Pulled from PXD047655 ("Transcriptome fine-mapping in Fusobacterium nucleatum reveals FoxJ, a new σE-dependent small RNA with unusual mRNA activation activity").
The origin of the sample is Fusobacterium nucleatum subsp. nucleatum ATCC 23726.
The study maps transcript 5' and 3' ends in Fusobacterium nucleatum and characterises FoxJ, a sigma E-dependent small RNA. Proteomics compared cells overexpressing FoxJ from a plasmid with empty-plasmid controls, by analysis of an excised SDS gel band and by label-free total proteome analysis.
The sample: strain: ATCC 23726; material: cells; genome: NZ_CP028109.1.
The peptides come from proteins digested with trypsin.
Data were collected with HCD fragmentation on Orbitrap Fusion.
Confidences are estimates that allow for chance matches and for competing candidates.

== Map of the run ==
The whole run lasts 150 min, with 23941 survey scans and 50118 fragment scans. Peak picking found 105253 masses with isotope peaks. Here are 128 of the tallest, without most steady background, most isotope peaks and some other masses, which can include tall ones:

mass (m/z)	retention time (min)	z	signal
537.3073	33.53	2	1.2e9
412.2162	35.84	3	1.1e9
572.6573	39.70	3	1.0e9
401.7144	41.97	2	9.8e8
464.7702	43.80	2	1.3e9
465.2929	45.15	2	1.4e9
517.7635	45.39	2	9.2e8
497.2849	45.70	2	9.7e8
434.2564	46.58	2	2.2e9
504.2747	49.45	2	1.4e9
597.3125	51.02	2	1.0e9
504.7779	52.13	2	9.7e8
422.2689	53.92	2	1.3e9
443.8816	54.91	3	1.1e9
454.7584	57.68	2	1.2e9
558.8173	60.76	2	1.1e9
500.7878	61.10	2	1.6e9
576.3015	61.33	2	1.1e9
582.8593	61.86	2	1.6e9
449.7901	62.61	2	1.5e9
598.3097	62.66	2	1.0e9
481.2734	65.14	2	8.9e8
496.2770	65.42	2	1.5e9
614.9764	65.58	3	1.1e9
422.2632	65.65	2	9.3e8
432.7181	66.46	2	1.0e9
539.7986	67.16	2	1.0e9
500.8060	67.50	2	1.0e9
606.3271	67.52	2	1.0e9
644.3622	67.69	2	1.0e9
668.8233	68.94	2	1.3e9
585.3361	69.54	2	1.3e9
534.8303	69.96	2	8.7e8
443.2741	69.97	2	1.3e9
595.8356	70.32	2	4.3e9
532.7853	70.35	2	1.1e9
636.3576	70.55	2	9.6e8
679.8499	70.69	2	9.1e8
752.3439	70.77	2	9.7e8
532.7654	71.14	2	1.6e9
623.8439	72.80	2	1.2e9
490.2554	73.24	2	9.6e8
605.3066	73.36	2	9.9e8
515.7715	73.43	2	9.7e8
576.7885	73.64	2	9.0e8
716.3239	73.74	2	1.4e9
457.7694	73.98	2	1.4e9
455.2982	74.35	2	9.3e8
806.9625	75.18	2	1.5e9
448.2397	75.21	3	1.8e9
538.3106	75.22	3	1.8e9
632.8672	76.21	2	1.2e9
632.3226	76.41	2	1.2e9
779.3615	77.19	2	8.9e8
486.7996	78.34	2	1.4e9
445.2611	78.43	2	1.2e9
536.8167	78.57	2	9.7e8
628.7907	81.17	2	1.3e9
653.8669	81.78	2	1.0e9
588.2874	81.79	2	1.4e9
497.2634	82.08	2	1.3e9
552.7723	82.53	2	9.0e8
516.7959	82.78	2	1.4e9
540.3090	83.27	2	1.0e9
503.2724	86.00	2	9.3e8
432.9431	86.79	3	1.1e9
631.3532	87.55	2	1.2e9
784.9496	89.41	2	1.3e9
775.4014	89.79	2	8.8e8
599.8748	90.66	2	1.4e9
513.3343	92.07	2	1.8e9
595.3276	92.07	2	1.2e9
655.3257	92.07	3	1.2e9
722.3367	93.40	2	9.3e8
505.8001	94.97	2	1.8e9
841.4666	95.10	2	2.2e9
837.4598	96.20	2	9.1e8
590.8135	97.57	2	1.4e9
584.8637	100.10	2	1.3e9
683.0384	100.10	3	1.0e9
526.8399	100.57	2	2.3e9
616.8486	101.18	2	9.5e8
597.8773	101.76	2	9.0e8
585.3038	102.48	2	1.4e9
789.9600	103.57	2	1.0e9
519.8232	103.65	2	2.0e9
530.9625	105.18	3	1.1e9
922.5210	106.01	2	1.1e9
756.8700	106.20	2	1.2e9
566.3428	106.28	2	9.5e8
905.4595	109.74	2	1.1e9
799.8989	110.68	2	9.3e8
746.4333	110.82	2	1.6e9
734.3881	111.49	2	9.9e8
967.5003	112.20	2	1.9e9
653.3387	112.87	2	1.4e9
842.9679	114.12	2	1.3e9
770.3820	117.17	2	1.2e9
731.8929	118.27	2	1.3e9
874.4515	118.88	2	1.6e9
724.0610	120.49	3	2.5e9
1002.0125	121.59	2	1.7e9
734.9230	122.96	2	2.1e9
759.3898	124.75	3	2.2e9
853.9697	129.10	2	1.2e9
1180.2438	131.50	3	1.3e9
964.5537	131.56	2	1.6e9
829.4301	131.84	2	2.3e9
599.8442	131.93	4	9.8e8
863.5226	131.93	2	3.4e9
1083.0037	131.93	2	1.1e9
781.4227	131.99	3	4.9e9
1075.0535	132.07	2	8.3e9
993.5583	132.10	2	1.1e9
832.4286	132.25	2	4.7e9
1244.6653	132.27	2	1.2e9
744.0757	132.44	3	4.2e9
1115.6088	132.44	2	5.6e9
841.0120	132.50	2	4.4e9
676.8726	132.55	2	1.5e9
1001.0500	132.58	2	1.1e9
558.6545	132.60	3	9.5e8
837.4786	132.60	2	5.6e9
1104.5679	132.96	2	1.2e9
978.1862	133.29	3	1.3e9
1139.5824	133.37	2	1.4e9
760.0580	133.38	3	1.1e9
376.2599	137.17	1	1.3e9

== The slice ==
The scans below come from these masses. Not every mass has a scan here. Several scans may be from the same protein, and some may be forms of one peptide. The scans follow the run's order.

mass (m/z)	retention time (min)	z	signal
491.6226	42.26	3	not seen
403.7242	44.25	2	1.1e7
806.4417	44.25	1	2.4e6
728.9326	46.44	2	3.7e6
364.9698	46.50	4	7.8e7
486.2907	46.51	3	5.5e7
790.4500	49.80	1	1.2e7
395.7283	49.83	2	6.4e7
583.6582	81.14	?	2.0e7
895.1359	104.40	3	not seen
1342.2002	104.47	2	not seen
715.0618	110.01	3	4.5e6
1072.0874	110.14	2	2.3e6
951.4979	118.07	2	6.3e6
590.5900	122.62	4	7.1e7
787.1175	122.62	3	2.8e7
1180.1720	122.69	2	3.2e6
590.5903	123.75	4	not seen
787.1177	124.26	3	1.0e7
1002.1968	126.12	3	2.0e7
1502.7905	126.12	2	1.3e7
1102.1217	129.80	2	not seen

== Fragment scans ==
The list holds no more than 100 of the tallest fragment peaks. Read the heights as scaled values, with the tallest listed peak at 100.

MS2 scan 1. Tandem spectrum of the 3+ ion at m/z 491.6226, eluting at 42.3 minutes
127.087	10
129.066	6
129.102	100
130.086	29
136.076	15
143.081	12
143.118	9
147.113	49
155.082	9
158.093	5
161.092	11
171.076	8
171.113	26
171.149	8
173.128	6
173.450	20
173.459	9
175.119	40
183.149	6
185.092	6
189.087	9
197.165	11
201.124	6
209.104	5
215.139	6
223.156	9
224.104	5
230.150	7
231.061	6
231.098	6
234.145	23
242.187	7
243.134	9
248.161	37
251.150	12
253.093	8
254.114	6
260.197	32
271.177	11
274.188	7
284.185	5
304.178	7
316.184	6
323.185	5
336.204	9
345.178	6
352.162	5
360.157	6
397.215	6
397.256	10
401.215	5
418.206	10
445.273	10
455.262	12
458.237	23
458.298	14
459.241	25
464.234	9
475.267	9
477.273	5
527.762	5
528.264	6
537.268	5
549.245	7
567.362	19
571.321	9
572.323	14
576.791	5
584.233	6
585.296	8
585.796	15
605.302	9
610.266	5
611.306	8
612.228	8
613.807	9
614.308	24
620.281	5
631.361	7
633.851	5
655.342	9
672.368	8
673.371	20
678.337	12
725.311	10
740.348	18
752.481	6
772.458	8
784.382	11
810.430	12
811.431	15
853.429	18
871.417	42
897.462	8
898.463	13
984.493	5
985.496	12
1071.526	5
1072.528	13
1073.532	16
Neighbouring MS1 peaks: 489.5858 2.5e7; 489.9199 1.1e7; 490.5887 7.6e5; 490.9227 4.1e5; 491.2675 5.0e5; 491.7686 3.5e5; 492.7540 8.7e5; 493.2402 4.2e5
Fragment assignments: {"y1": 175.119, "y2": 274.188, "y5": 631.361, "y5²⁺": 316.184, "y8²⁺": 477.273, "b3": 336.204, "y1-NH3": 158.093, "y5-CH4SO": 567.362, "y5-CH4SO²⁺": 284.185, "y7-CH4SO": 752.481, "y8-CH4SO²⁺": 445.273, "a2": 171.149}
Top hit: VVHLAHGKPM[+15.9949]IVR
ID confidence: 90%
Source protein: Bifunctional protein GlmU (glmU, Q8RHM3)

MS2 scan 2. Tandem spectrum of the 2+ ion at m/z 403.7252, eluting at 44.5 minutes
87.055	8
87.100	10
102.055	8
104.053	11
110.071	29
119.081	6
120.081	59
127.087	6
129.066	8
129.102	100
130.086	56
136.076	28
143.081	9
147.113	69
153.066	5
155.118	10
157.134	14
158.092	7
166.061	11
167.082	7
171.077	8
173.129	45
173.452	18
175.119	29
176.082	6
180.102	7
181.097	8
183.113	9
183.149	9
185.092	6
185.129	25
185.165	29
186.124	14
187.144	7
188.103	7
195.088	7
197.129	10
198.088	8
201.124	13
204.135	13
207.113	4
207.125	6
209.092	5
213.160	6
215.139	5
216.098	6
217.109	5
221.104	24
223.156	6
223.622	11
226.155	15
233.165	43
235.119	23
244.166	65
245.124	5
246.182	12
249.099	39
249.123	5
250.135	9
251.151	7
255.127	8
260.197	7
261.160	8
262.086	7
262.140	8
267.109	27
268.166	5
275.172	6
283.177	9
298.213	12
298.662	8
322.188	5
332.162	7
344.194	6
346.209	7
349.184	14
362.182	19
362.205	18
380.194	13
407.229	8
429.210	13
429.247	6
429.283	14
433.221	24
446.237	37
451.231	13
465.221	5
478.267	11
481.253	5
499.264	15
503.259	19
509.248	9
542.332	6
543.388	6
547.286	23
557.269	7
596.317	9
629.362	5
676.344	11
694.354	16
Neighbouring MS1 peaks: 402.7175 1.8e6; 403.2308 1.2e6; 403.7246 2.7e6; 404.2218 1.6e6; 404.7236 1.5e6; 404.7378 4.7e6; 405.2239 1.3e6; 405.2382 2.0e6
Fragment assignments: {"y1": 147.113, "y2": 204.135, "y3": 275.172, "y4": 346.209, "b2": 201.124, "y1-H2O": 129.102, "y1-NH3": 130.086, "y2-H2O": 186.124, "y5-CH4SO": 429.247, "y6-CH4SO": 542.332, "b2-H2O": 183.113, "a2": 173.129, "imm. M": 104.053}
Top hit: SIIM[+15.9949]AAGK
ID confidence: 90%
Could also be: NTIAYPK, probability 10%
More than one peptide fits the precursor and some of the fragments.
Source protein: Bifunctional protein GlmU (glmU, Q8RHM3)

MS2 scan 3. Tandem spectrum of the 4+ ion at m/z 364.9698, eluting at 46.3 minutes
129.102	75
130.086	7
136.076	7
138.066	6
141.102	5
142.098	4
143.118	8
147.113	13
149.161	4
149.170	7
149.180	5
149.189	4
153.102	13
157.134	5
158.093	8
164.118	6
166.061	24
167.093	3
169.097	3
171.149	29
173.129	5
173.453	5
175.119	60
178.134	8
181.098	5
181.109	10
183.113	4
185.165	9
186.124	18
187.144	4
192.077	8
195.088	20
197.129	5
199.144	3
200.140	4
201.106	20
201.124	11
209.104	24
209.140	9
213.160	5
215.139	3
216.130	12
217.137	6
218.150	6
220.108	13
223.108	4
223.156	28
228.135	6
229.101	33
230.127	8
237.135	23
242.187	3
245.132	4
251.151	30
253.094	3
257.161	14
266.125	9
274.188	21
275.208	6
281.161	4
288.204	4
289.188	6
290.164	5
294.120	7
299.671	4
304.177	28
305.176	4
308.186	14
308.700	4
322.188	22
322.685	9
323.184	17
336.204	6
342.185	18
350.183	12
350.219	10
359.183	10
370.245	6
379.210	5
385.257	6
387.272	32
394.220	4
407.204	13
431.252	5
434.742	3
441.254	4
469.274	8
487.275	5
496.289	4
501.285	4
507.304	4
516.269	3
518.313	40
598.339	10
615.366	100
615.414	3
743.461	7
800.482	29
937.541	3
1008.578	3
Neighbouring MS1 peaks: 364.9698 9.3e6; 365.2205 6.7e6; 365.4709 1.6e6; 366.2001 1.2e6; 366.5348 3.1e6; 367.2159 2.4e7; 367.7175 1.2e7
Against scan 1, this peptide measures about 16.00 Da lighter. The peaks in common include scan 1's b3, y1 and y2. Shifted by that mass, divided by the ion's charge: that scan's y5 to 615.366, y5²⁺ to 308.186, y8²⁺ to 469.274.
Fragment assignments: {"y1": 175.119, "y2": 274.188, "y3": 387.272, "y4": 518.313, "y5": 615.366, "y5²⁺": 308.186, "y6": 743.461, "y7": 800.482, "y8": 937.541, "y8²⁺": 469.274, "y9": 1008.578, "b2": 199.144, "b3": 336.204, "y1-NH3": 158.093, "y2-NH3": 257.161, "y3-NH3": 370.245, "y4-NH3": 501.285, "y5-NH3": 598.339, "y5-NH3²⁺": 299.671, "a2": 171.149, "AHG internal": 266.125, "HLA internal": 322.188, "HGK internal": 323.184, "PMI internal": 342.185, "VHL internal": 350.219, "LAHG internal": 379.210, "AHGK internal": 394.220, "PMIV internal": 441.254}
Top hit: VVHLAHGKPMIVR
ID confidence: 99%
Source protein: Bifunctional protein GlmU (glmU, Q8RHM3)

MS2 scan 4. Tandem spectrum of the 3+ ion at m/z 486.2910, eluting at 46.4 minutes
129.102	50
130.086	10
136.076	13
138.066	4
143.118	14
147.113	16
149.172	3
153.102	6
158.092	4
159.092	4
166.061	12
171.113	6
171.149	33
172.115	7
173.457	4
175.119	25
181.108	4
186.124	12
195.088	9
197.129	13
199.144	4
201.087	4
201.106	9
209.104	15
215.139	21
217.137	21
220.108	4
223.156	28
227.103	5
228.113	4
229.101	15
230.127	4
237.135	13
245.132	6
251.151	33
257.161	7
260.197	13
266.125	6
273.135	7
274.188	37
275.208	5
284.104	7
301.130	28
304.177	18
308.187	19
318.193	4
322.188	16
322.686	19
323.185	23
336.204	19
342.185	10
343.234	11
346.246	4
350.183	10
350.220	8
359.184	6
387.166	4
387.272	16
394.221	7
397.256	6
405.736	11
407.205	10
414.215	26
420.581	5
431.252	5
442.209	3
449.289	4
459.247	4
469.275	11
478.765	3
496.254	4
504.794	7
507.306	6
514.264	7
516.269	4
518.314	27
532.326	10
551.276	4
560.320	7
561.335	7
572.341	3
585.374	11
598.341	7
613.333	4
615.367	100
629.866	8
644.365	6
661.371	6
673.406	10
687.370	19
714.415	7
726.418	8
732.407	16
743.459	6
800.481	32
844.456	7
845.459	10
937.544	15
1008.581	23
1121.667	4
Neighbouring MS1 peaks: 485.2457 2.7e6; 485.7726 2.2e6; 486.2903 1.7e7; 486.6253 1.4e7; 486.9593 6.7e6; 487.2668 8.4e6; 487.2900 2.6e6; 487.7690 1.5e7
Same neutral mass as scan 3, at another charge and at about the same time. Shared peaks include scan 3's y4, y5, y5²⁺, y6, y7, y8, y8²⁺ and y9.
Fragment assignments: {"y1": 175.119, "y2": 274.188, "y3": 387.272, "y4": 518.314, "y5": 615.367, "y5²⁺": 308.187, "y6": 743.459, "y7": 800.481, "y8": 937.544, "y8²⁺": 469.275, "y9": 1008.581, "y9²⁺": 504.794, "y10": 1121.667, "y10²⁺": 561.335, "y11²⁺": 629.866, "b2": 199.144, "b3": 336.204, "b4": 449.289, "y1-NH3": 158.092, "y2-NH3": 257.161, "y5-NH3": 598.341, "b3-H2O": 318.193, "a2": 171.149, "AHG internal": 266.125, "HLA internal": 322.188, "HGK internal": 323.185, "PMI internal": 342.185, "VHL internal": 350.220, "AHGK internal": 394.221, "GKPM internal": 414.215, "HLAH internal": 459.247}
Top hit: VVHLAHGKPMIVR
ID confidence: 99%
Source protein: Bifunctional protein GlmU (glmU, Q8RHM3)

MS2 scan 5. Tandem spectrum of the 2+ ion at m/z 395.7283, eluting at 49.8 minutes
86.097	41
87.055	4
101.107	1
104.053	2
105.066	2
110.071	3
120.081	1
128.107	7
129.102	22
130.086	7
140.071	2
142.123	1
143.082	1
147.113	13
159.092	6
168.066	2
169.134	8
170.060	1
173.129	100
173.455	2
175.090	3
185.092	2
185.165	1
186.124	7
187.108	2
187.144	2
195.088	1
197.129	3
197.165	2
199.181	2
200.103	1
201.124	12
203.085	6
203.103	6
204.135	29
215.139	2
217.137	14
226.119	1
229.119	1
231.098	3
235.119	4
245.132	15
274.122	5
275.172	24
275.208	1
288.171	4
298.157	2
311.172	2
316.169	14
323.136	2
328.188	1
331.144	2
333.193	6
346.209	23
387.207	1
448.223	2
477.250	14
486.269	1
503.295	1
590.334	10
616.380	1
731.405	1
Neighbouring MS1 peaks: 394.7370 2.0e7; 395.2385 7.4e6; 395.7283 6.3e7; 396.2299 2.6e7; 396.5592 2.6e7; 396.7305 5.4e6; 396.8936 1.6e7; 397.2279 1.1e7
Relative to scan 2, this peptide measures about 15.99 Da lighter. Recurring here: scan 2's b2, y1, y2, y3 and y4.
Fragment assignments: {"y1": 147.113, "y2": 204.135, "y3": 275.172, "y4": 346.209, "y5": 477.250, "y6": 590.334, "b2": 201.124, "y1-H2O": 129.102, "y1-NH3": 130.086, "y2-H2O": 186.124, "y2-NH3": 187.108, "a2": 173.129, "AA internal": 143.082, "MA-CO internal": 175.090, "AAG internal": 200.103, "MA internal": 203.085, "IM-CO internal": 217.137, "IM internal": 245.132, "MAA internal": 274.122, "IMA internal": 316.169, "MAAG internal": 331.144, "IMAA internal": 387.207, "imm. L/I": 86.097, "imm. K": 101.107, "imm. M": 104.053}
Top hit: SIIMAAGK
ID confidence: 99%
Source protein: Bifunctional protein GlmU (glmU, Q8RHM3)

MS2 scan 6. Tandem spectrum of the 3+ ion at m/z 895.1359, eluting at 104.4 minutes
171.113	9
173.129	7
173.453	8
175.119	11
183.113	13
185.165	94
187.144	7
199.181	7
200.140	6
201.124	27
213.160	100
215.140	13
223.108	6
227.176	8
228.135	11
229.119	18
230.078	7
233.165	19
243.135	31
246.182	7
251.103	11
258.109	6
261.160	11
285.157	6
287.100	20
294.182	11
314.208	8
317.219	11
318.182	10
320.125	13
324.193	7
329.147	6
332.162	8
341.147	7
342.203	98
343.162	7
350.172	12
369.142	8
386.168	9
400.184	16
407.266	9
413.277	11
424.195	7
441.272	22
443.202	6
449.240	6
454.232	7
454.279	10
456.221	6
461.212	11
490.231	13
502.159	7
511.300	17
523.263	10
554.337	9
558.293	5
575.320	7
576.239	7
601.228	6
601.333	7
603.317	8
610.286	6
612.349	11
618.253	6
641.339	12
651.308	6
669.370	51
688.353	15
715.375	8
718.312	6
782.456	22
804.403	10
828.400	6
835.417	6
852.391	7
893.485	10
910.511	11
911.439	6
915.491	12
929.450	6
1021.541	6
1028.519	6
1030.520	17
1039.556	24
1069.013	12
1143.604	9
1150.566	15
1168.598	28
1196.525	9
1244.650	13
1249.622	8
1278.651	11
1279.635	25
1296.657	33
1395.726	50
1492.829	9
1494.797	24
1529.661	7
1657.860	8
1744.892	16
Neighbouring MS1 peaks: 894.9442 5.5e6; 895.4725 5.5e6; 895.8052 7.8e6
Fragment assignments: {"y2": 246.182, "y3": 317.219, "y4": 454.279, "y5": 511.300, "y6": 612.349, "y7": 669.370, "y8": 782.456, "y9": 910.511, "y10": 1039.556, "y11": 1168.598, "y12": 1296.657, "y13": 1395.726, "y14": 1494.797, "y15": 1657.860, "y16": 1744.892, "b2": 213.160, "b3": 342.203, "b4": 441.272, "y9-NH3": 893.485, "y10-H2O": 1021.541, "y12-H2O": 1278.651, "y12-NH3": 1279.635, "b3-H2O": 324.193, "a2": 185.165, "a3": 314.208, "a4": 413.277, "LG internal": 171.113, "VQ-CO internal": 200.140, "EV-CO internal": 201.124, "LE-CO internal": 215.140, "SY-CO internal": 223.108, "VQ internal": 228.135, "EV internal": 229.119, "ND internal": 230.078, "LE internal": 243.135, "SY internal": 251.103, "QE internal": 258.109, "LGN internal": 285.157, "GND internal": 287.100, "NDV internal": 329.147, "VSY-H2O internal": 332.162, "VSY internal": 350.172, "GNDV internal": 386.168, "LGND internal": 400.184, "VSYV internal": 449.240}
Top hit: VLEVLGNDVSYVVQEEQLGTGHAVK
ID confidence: 99%
Source protein: Bifunctional protein GlmU (glmU, Q8RHM3)

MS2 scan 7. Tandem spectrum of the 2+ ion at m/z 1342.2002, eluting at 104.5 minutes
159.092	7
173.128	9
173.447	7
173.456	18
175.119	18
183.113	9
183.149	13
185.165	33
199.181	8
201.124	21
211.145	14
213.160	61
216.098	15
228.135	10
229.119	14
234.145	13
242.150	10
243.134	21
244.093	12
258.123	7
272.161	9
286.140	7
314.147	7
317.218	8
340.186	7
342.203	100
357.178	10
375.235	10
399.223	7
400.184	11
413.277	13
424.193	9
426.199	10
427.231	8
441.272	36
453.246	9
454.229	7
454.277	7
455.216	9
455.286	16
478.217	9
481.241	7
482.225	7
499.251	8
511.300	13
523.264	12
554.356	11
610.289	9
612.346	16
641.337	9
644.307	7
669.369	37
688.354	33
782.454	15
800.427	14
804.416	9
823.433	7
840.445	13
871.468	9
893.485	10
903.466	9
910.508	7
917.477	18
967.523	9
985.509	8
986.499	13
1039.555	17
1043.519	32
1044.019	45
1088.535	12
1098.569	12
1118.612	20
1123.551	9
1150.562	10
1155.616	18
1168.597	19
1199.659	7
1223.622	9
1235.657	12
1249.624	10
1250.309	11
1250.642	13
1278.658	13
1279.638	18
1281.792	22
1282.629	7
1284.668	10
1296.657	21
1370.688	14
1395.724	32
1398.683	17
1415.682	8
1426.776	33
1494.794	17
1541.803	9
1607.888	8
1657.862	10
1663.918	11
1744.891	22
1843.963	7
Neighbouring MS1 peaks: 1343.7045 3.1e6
The same neutral mass as scan 6, in a different charge state and at about the same time. The peaks in common include scan 6's y9, y10, y11, y12, y13, y14, y15 and y16.
Fragment assignments: {"y3": 317.218, "y4": 454.277, "y5": 511.300, "y6": 612.346, "y7": 669.369, "y8": 782.454, "y9": 910.508, "y10": 1039.555, "y11": 1168.597, "y12": 1296.657, "y13": 1395.724, "y14": 1494.794, "y15": 1657.862, "y16": 1744.891, "y17": 1843.963, "b2": 213.160, "b3": 342.203, "b4": 441.272, "b5": 554.356, "b8": 840.445, "y9-NH3": 893.485, "y12-NH3": 1279.638, "a2": 185.165, "a4": 413.277, "GTG internal": 216.098, "LGT internal": 272.161, "VQE internal": 357.178, "EVLG internal": 399.223, "LGND internal": 400.184, "LEVL internal": 455.286}
Top hit: VLEVLGNDVSYVVQEEQLGTGHAVK
ID confidence: 99%
Source protein: Bifunctional protein GlmU (glmU, Q8RHM3)

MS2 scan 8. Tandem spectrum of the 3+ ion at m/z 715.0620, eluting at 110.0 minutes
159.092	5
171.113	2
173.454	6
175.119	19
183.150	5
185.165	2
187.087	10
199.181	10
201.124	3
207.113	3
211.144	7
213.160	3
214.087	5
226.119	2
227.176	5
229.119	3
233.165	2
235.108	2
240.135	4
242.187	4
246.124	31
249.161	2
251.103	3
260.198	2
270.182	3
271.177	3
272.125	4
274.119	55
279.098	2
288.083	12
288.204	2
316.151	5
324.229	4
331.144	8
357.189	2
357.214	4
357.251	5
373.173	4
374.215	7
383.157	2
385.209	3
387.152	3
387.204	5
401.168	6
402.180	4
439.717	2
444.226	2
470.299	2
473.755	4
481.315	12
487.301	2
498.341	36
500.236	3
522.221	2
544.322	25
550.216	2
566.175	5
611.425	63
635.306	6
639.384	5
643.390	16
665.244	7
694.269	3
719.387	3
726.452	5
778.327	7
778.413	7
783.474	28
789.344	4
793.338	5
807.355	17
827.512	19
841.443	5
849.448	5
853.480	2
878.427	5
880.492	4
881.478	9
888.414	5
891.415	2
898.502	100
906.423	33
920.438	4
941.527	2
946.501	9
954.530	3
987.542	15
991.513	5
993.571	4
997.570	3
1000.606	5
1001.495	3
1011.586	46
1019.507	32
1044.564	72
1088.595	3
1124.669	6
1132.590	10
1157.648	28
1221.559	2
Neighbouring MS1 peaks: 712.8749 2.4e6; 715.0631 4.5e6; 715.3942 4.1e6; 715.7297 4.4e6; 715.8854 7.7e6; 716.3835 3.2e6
Fragment assignments: {"y1": 175.119, "y2": 288.204, "y4": 498.341, "y5": 611.425, "y6": 726.452, "y7": 783.474, "y8": 898.502, "y9": 1011.586, "y10": 1124.669, "b2": 242.187, "b3": 357.214, "b5": 635.306, "b7": 807.355, "b8": 906.423, "b9": 1019.507, "b10": 1132.590, "y2-NH3": 271.177, "y4-NH3": 481.315, "y8-H2O": 880.492, "y8-NH3": 881.478, "y9-H2O": 993.571, "b7-H2O": 789.344, "b8-H2O": 888.414, "b9-H2O": 1001.495, "a8": 878.427, "a9": 991.513, "IP-CO internal": 183.150, "VL-CO internal": 185.165, "LI-CO internal": 199.181, "IN[+0.9840]-CO internal": 201.124, "IP internal": 211.144, "VL internal": 213.160, "LI internal": 227.176, "IN[+0.9840] internal": 229.119, "DY-CO internal": 251.103, "GDV internal": 272.125, "DY internal": 279.098, "DGD internal": 288.083, "IPL internal": 324.229, "GDVL internal": 385.209, "DGDV internal": 387.152, "IN[+0.9840]GD internal": 401.168, "KDYD internal": 522.221}
Top hit: IKDYDGDVLIIN[+0.9840]GDIPLIR
ID confidence: 99%
Source protein: Bifunctional protein GlmU (glmU, Q8RHM3)

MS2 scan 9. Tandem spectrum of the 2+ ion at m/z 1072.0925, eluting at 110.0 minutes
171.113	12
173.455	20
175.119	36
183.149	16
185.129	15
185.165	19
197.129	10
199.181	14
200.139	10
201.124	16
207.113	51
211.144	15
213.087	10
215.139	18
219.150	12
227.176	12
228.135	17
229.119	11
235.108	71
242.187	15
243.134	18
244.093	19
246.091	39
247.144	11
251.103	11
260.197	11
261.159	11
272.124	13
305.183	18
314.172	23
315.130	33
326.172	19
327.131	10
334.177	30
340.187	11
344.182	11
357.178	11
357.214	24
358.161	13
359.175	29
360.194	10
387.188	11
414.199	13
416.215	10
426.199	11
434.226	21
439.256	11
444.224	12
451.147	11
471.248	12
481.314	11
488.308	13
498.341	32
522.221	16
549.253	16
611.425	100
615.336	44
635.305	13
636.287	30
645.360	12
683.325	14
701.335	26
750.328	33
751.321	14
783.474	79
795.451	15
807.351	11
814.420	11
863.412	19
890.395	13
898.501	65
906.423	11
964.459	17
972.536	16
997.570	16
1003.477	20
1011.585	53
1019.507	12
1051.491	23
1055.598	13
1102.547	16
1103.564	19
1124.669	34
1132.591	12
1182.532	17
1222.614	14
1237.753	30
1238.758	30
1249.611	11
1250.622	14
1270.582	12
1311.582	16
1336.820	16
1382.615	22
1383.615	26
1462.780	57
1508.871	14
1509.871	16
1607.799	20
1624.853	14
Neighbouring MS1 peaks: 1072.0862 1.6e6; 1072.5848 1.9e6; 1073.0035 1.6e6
Same neutral mass as scan 8, in a different charge state and at about the same time. Shared peaks include scan 8's b10, y1, y4, y5, y7, y8, y9 and y10.
Fragment assignments: {"y1": 175.119, "y4": 498.341, "y5": 611.425, "y7": 783.474, "y8": 898.501, "y9": 1011.585, "y10": 1124.669, "y11": 1237.753, "y12": 1336.820, "y14": 1508.871, "b2": 242.187, "b3": 357.214, "b5": 635.305, "b7": 807.351, "b8": 906.423, "b9": 1019.507, "b10": 1132.591, "y4-NH3": 481.314, "b3-NH3": 340.187, "b15-H2O²⁺": 814.420, "GDV internal": 272.124, "DIP internal": 326.172, "DIPL internal": 439.256, "DYDG internal": 451.147, "KDYD internal": 522.221, "y11+i": 1238.758, "y14+i": 1509.871}
Top hit: IKDYDGDVLIIN[+0.9840]GDIPLIR
ID confidence: 99%
Source protein: Bifunctional protein GlmU (glmU, Q8RHM3)

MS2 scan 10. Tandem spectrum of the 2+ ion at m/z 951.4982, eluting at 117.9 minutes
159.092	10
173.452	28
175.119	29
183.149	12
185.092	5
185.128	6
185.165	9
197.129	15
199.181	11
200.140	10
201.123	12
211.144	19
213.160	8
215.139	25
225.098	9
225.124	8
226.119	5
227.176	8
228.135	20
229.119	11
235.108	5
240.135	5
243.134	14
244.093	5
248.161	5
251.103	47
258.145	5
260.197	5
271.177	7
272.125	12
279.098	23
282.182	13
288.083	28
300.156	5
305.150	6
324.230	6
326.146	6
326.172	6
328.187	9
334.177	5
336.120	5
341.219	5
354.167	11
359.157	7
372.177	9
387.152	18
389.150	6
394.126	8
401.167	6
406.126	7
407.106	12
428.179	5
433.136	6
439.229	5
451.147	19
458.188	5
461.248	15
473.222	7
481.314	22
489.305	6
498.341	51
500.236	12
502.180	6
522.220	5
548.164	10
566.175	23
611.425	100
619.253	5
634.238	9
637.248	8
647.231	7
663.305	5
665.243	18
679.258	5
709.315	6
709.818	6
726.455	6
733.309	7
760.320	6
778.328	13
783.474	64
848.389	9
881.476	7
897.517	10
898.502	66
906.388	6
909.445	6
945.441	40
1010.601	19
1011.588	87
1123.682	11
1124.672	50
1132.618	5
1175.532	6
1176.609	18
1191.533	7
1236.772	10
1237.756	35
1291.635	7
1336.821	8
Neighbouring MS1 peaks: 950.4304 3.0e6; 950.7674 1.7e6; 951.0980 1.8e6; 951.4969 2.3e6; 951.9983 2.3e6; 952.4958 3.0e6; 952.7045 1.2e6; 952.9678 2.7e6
Compared with scan 8, the neutral mass is about 241.18 Da lighter. The peaks in common include scan 8's y1, y4, y5, y6, y7, y8, y9 and y10. Moved by the same mass: scan 8's b5 to 394.126 (b3 here), b7 to 566.175 (b5 here), b8 to 665.243 (b6 here), b9 to 778.328 (b7 here).
Fragment assignments: {"y1": 175.119, "y4": 498.341, "y5": 611.425, "y6": 726.455, "y7": 783.474, "y8": 898.502, "y9": 1011.588, "y10": 1124.672, "y11": 1237.756, "y12": 1336.821, "b2": 279.098, "b3": 394.126, "b4": 451.147, "b5": 566.175, "b6": 665.243, "b7": 778.328, "y2-NH3": 271.177, "y4-NH3": 481.314, "y8-NH3": 881.476, "b4-H2O": 433.136, "b5-H2O": 548.164, "b6-H2O": 647.231, "b7-H2O": 760.320, "a2": 251.103, "a6": 637.248, "IP-CO internal": 183.149, "VL-CO internal": 185.165, "LI-CO internal": 199.181, "IN[+0.9840]-CO internal": 201.123, "IP internal": 211.144, "VL internal": 213.160, "LI internal": 227.176, "IN[+0.9840] internal": 229.119, "GDV internal": 272.125, "DGD internal": 288.083, "IPL internal": 324.230, "DIP internal": 326.172, "DVL internal": 328.187, "YDG internal": 336.120, "DGDV internal": 387.152, "IN[+0.9840]GD internal": 401.167}
Top hit: DYDGDVLIIN[+0.9840]GDIPLIR
ID confidence: 99%
Source protein: Bifunctional protein GlmU (glmU, Q8RHM3)

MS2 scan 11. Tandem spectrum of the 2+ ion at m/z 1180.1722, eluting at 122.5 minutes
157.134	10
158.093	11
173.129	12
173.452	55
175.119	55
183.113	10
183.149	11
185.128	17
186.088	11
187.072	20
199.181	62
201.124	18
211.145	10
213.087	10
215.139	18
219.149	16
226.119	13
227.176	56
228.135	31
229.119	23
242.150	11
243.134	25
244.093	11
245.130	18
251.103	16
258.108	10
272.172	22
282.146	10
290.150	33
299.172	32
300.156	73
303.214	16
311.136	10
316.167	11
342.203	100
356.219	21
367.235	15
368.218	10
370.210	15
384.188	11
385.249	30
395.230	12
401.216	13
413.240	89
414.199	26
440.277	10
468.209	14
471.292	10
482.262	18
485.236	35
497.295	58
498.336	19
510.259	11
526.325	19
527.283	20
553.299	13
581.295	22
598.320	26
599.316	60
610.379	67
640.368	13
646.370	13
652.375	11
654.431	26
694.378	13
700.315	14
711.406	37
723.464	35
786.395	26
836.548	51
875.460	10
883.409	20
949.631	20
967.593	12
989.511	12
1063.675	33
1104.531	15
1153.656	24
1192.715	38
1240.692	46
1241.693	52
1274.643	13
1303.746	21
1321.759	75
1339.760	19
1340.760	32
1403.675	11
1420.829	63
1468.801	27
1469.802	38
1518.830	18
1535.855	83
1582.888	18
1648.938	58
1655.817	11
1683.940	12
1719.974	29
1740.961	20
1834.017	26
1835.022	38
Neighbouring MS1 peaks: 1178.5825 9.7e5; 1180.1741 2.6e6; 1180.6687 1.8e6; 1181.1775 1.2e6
Fragment assignments: {"y1": 175.119, "y2": 303.214, "y3": 440.277, "y4": 497.295, "y5": 610.379, "y6": 723.464, "y7": 836.548, "y8": 949.631, "y9": 1063.675, "y10": 1192.715, "y11": 1321.759, "y12": 1420.829, "y13": 1535.855, "y14": 1648.938, "y15": 1719.974, "y16": 1834.017, "b2": 227.176, "b3": 342.203, "b4": 413.240, "b5": 526.325, "b6": 640.368, "b7": 711.406, "y1-NH3": 158.093, "y11-H2O": 1303.746, "y11-H2O²⁺": 652.375, "y13-NH3": 1518.830, "b4-H2O": 395.230, "b7-NH3": 694.378, "a2": 199.181, "AL-CO internal": 157.134, "AL internal": 185.128, "NA internal": 186.088, "DA internal": 187.072, "ID-CO internal": 201.124, "LN internal": 228.135, "ID internal": 229.119, "EN internal": 244.093, "ALN internal": 299.172, "IDA internal": 300.156, "ALNA internal": 370.210, "DALN internal": 414.199, "y16+i": 1835.022}
Top hit: IIDALNALDVEENILILGHKR
ID confidence: 99%
Source protein: a variant or close relative of Bifunctional protein GlmU (glmU, Q8RHM3)
Likely also present: AAFVNDGTIEVSGEEAIGVILPR (2+), giving y2 272.172, b3 290.150, y6 654.431, y9 967.593, y11 1153.656, y12 1240.692, y13 1339.760, y14 1468.801

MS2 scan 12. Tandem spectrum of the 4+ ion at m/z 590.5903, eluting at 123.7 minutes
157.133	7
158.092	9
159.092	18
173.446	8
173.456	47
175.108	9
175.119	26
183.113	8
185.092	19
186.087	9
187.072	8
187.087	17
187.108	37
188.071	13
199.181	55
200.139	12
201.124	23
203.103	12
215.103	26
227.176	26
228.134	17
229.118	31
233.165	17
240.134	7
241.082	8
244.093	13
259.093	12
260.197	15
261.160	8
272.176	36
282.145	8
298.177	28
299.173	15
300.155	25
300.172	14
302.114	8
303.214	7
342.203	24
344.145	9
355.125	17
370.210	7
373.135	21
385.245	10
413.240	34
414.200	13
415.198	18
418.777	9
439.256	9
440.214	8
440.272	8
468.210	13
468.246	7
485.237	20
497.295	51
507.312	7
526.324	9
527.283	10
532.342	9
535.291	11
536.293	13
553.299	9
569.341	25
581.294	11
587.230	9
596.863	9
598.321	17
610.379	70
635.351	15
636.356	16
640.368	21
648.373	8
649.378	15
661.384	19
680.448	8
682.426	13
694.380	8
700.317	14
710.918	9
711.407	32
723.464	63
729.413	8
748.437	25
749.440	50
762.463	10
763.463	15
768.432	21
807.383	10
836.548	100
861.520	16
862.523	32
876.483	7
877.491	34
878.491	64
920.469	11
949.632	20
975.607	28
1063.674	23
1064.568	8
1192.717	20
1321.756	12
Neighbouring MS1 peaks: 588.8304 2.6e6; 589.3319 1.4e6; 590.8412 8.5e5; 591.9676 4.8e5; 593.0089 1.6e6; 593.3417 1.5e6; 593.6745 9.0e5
Same neutral mass as scan 11, at another charge. Recurring here: scan 11's y4, y5, y6, y7, y8, y9, y10 and y11.
Fragment assignments: {"y1": 175.119, "y2": 303.214, "y3": 440.272, "y4": 497.295, "y5": 610.379, "y6": 723.464, "y7": 836.548, "y7²⁺": 418.777, "y8": 949.632, "y9": 1063.674, "y9²⁺": 532.342, "y10": 1192.717, "y10²⁺": 596.863, "y11": 1321.756, "y11²⁺": 661.384, "y12²⁺": 710.918, "y13²⁺": 768.432, "b2": 227.176, "b3": 342.203, "b4": 413.240, "b5": 526.324, "b6": 640.368, "b7": 711.407, "y1-NH3": 158.092, "b7-NH3": 694.380, "a2": 199.181, "a4": 385.245, "ALN internal": 299.173, "IDA internal": 300.155, "DVE internal": 344.145, "EEN-H2O internal": 355.125, "ALNA internal": 370.210, "EEN internal": 373.135, "DALN internal": 414.200}
Top hit: IIDALNALDVEENILILGHKR
ID confidence: 99%
Source protein: a variant or close relative of Bifunctional protein GlmU (glmU, Q8RHM3)

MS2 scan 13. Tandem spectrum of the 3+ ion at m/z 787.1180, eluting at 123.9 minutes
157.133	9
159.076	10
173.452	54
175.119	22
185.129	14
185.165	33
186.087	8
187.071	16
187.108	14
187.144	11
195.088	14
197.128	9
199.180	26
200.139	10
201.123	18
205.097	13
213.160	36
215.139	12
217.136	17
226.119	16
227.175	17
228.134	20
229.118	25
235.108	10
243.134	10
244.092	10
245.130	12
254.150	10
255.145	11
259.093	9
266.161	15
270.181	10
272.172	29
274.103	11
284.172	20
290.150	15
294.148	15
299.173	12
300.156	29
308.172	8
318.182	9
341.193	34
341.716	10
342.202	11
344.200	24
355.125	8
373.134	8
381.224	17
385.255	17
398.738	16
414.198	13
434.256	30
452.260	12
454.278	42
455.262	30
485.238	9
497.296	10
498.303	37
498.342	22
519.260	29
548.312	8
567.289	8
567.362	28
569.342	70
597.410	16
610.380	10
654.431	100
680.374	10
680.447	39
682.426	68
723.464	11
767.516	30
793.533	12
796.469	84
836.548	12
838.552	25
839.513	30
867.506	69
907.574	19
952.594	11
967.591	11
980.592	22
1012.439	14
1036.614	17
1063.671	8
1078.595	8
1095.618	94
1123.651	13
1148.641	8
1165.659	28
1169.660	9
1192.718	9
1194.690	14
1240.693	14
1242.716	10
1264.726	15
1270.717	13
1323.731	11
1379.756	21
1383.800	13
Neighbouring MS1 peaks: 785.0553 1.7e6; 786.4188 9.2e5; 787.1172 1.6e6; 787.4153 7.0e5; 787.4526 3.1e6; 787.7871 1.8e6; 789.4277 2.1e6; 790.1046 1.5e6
Same neutral mass as scan 12, in a different charge state and at about the same time. The peaks in common include that scan's b3, y1, y4, y5, y6, y7, y9 and y10.
Fragment assignments: {"y1": 175.119, "y4": 497.296, "y5": 610.380, "y6": 723.464, "y7": 836.548, "y9": 1063.671, "y10": 1192.718, "b2": 227.175, "b3": 342.202, "a2": 199.180}
Top hit: IIDALNALDVEENILILGHKR
ID confidence: 90%
Source protein: a variant or close relative of Bifunctional protein GlmU (glmU, Q8RHM3)

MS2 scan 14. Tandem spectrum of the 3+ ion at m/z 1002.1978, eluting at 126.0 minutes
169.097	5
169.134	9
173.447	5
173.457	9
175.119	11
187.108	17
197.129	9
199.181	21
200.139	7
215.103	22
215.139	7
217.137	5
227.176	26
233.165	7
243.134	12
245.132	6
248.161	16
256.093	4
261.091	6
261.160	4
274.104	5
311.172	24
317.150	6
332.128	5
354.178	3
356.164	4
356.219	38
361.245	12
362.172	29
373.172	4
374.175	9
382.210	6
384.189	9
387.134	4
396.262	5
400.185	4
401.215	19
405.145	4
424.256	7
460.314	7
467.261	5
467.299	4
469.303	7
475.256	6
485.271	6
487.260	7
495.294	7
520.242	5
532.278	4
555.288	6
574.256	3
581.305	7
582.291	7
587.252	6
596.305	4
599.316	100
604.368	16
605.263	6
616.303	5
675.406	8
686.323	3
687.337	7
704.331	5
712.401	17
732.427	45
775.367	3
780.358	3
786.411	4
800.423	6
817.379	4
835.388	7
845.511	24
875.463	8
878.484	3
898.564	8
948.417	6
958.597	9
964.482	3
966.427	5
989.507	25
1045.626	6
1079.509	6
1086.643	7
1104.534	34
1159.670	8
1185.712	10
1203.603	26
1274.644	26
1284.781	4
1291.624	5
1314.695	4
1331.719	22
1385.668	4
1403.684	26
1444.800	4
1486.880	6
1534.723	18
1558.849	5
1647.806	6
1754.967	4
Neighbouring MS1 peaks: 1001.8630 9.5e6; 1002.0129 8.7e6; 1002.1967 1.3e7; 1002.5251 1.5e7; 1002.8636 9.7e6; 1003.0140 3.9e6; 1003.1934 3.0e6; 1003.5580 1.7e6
Fragment assignments: {"y2": 248.161, "y3": 361.245, "y4": 460.314, "y6": 604.368, "y7": 675.406, "y8": 732.427, "y9": 845.511, "y10": 958.597, "y11": 1045.626, "y12": 1159.670, "y14": 1331.719, "y15": 1444.800, "y16": 1558.849, "y18": 1754.967, "b2": 215.103, "b3": 362.172, "b4": 475.256, "b5": 532.278, "b8": 835.388, "b9": 966.427, "b10": 1079.509, "y14-NH3": 1314.695, "b8-H2O": 817.379, "b9-H2O": 948.417, "a2": 187.108, "PVN internal": 311.172, "IGSD internal": 373.172, "APVN internal": 382.210, "NIGD internal": 400.185, "PVNI internal": 424.256, "PVNIGD internal": 596.305}
Top hit: DVFIGSDTMLVAPVNIGDNSLIGAGSVITK picked at isotope +1
ID confidence: 90%
Source protein: Bifunctional protein GlmU (glmU, Q8RHM3)
Likely also present: ILELMEAVDNYIPTPER (2+), giving y1 175.119, b2 227.176, b3 356.219, y3 401.215, b4 469.303, y5 599.316, y6 712.401, b7 800.423, y7 875.463, y8 989.507, y9 1104.534, y10 1203.603, y11 1274.644, b11 1291.624, y12 1403.684, y13 1534.723, y14 1647.806

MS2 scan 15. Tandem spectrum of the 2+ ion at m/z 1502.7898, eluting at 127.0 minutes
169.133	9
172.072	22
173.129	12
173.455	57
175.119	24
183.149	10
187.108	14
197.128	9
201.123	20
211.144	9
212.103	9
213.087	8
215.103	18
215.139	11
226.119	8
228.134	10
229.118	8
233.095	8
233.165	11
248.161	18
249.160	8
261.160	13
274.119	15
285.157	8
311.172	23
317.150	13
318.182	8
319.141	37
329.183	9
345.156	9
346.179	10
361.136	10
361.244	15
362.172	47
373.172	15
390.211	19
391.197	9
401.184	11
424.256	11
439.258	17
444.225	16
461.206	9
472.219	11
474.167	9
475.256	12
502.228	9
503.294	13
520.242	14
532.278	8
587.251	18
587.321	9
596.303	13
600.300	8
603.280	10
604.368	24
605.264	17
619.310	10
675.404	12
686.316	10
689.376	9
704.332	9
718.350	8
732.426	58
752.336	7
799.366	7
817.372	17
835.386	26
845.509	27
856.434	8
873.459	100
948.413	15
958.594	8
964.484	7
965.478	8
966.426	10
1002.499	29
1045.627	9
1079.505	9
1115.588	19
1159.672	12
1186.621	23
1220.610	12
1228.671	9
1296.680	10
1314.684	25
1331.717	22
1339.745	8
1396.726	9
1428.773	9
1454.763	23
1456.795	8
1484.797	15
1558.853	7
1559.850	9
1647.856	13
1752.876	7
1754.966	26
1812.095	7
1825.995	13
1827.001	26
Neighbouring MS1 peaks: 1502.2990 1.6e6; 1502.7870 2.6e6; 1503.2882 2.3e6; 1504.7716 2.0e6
Fragment assignments: {"y2": 248.161, "y3": 361.244, "y6": 604.368, "y7": 675.404, "y8": 732.426, "y9": 845.509, "y10": 958.594, "y11": 1045.627, "y12": 1159.672, "y14": 1331.717, "y16": 1558.853, "y18": 1754.966, "y19": 1825.995, "b2": 215.103, "b3": 362.172, "b4": 475.256, "b5": 532.278, "b6": 619.310, "b8": 835.386, "b9": 966.426, "b10": 1079.505, "y14-NH3": 1314.684, "b8-H2O": 817.372, "b9-H2O": 948.413, "a2": 187.108, "NIG internal": 285.157, "PVN internal": 311.172, "FIG internal": 318.182, "TML internal": 346.179, "GSDT internal": 361.136, "IGSD internal": 373.172, "PVNI internal": 424.256, "DTML internal": 461.206, "PVNIGD internal": 596.303, "y16+i": 1559.850, "y19+i": 1827.001}
Top hit: DVFIGSDTMLVAPVNIGDNSLIGAGSVITK picked at isotope +1
ID confidence: 90%
Source protein: Bifunctional protein GlmU (glmU, Q8RHM3)

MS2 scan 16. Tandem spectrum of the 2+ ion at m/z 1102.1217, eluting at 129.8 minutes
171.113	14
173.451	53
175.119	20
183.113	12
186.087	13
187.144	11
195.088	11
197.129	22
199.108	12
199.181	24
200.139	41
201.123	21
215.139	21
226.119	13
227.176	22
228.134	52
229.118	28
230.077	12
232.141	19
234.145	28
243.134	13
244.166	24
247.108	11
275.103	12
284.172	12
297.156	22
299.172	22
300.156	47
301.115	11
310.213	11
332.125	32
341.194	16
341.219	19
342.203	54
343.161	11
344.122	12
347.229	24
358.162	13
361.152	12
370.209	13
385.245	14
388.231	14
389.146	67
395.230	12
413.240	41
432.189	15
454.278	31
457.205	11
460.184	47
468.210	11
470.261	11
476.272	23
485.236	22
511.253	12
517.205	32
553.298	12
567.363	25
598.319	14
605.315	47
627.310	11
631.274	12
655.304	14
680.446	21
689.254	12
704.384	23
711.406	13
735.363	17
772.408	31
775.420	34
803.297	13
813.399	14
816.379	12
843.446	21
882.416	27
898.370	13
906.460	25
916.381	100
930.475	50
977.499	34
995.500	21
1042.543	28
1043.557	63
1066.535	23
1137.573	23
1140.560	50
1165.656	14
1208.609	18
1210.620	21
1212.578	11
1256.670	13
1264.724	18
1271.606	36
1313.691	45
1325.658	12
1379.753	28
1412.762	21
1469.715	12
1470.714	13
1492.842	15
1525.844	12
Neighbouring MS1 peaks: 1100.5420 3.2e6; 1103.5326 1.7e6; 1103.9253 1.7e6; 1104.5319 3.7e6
Compared with scan 11, this peptide measures about 156.10 Da lighter. The peaks in common include that scan's b2, b3, b4 and b7. Shifted by that mass: that scan's y3 to 284.172 (y2 here), y4 to 341.194 (y3 here), y5 to 454.278 (y4 here), y6 to 567.363 (y5 here), y7 to 680.446 (y6 here).
Fragment assignments: {"y2": 284.172, "y3": 341.194, "y4": 454.278, "y5": 567.363, "y6": 680.446, "y10": 1165.656, "y11": 1264.724, "y12": 1379.753, "y13": 1492.842, "b2": 227.176, "b3": 342.203, "b4": 413.240, "b7": 711.406, "b4-H2O": 395.230, "a2": 199.181, "a4": 385.245}
Top hit: IIDALNALDVEENILILGHK
ID confidence: 99%
Source protein: a variant or close relative of Bifunctional protein GlmU (glmU, Q8RHM3)

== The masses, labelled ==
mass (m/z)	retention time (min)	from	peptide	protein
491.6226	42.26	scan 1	VVHLAHGKPM[+15.9949]IVR	glmU
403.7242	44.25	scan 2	SIIM[+15.9949]AAGK	glmU
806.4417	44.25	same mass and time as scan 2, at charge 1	SIIM[+15.9949]AAGK	glmU
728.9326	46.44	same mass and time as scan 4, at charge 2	VVHLAHGKPMIVR	glmU
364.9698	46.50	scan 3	VVHLAHGKPMIVR	glmU
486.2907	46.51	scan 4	VVHLAHGKPMIVR	glmU
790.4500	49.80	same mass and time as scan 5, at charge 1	SIIMAAGK	glmU
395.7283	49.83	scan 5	SIIMAAGK	glmU
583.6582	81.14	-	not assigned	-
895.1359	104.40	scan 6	VLEVLGNDVSYVVQEEQLGTGHAVK	glmU
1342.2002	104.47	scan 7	VLEVLGNDVSYVVQEEQLGTGHAVK	glmU
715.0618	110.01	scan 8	IKDYDGDVLIIN[+0.9840]GDIPLIR	glmU
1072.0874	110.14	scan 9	IKDYDGDVLIIN[+0.9840]GDIPLIR	glmU
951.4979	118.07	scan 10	DYDGDVLIIN[+0.9840]GDIPLIR	glmU
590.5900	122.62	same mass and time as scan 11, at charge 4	IIDALNALDVEENILILGHKR	a variant or close relative of glmU
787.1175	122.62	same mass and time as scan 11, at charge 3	IIDALNALDVEENILILGHKR	a variant or close relative of glmU
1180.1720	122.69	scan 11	IIDALNALDVEENILILGHKR	a variant or close relative of glmU
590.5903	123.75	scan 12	IIDALNALDVEENILILGHKR	a variant or close relative of glmU
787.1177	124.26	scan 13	IIDALNALDVEENILILGHKR	a variant or close relative of glmU
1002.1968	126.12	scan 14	DVFIGSDTMLVAPVNIGDNSLIGAGSVITK picked at isotope +1	glmU
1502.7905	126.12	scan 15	DVFIGSDTMLVAPVNIGDNSLIGAGSVITK picked at isotope +1	glmU
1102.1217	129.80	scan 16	IIDALNALDVEENILILGHK	a variant or close relative of glmU

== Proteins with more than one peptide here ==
- Scans 1, 2, 3, 4, 5, 6, 7, 8, 9, 10, 11, 12, 13, 14, 15 and 16: 8 peptides of Bifunctional protein GlmU (glmU, Q8RHM3) or of its close relatives.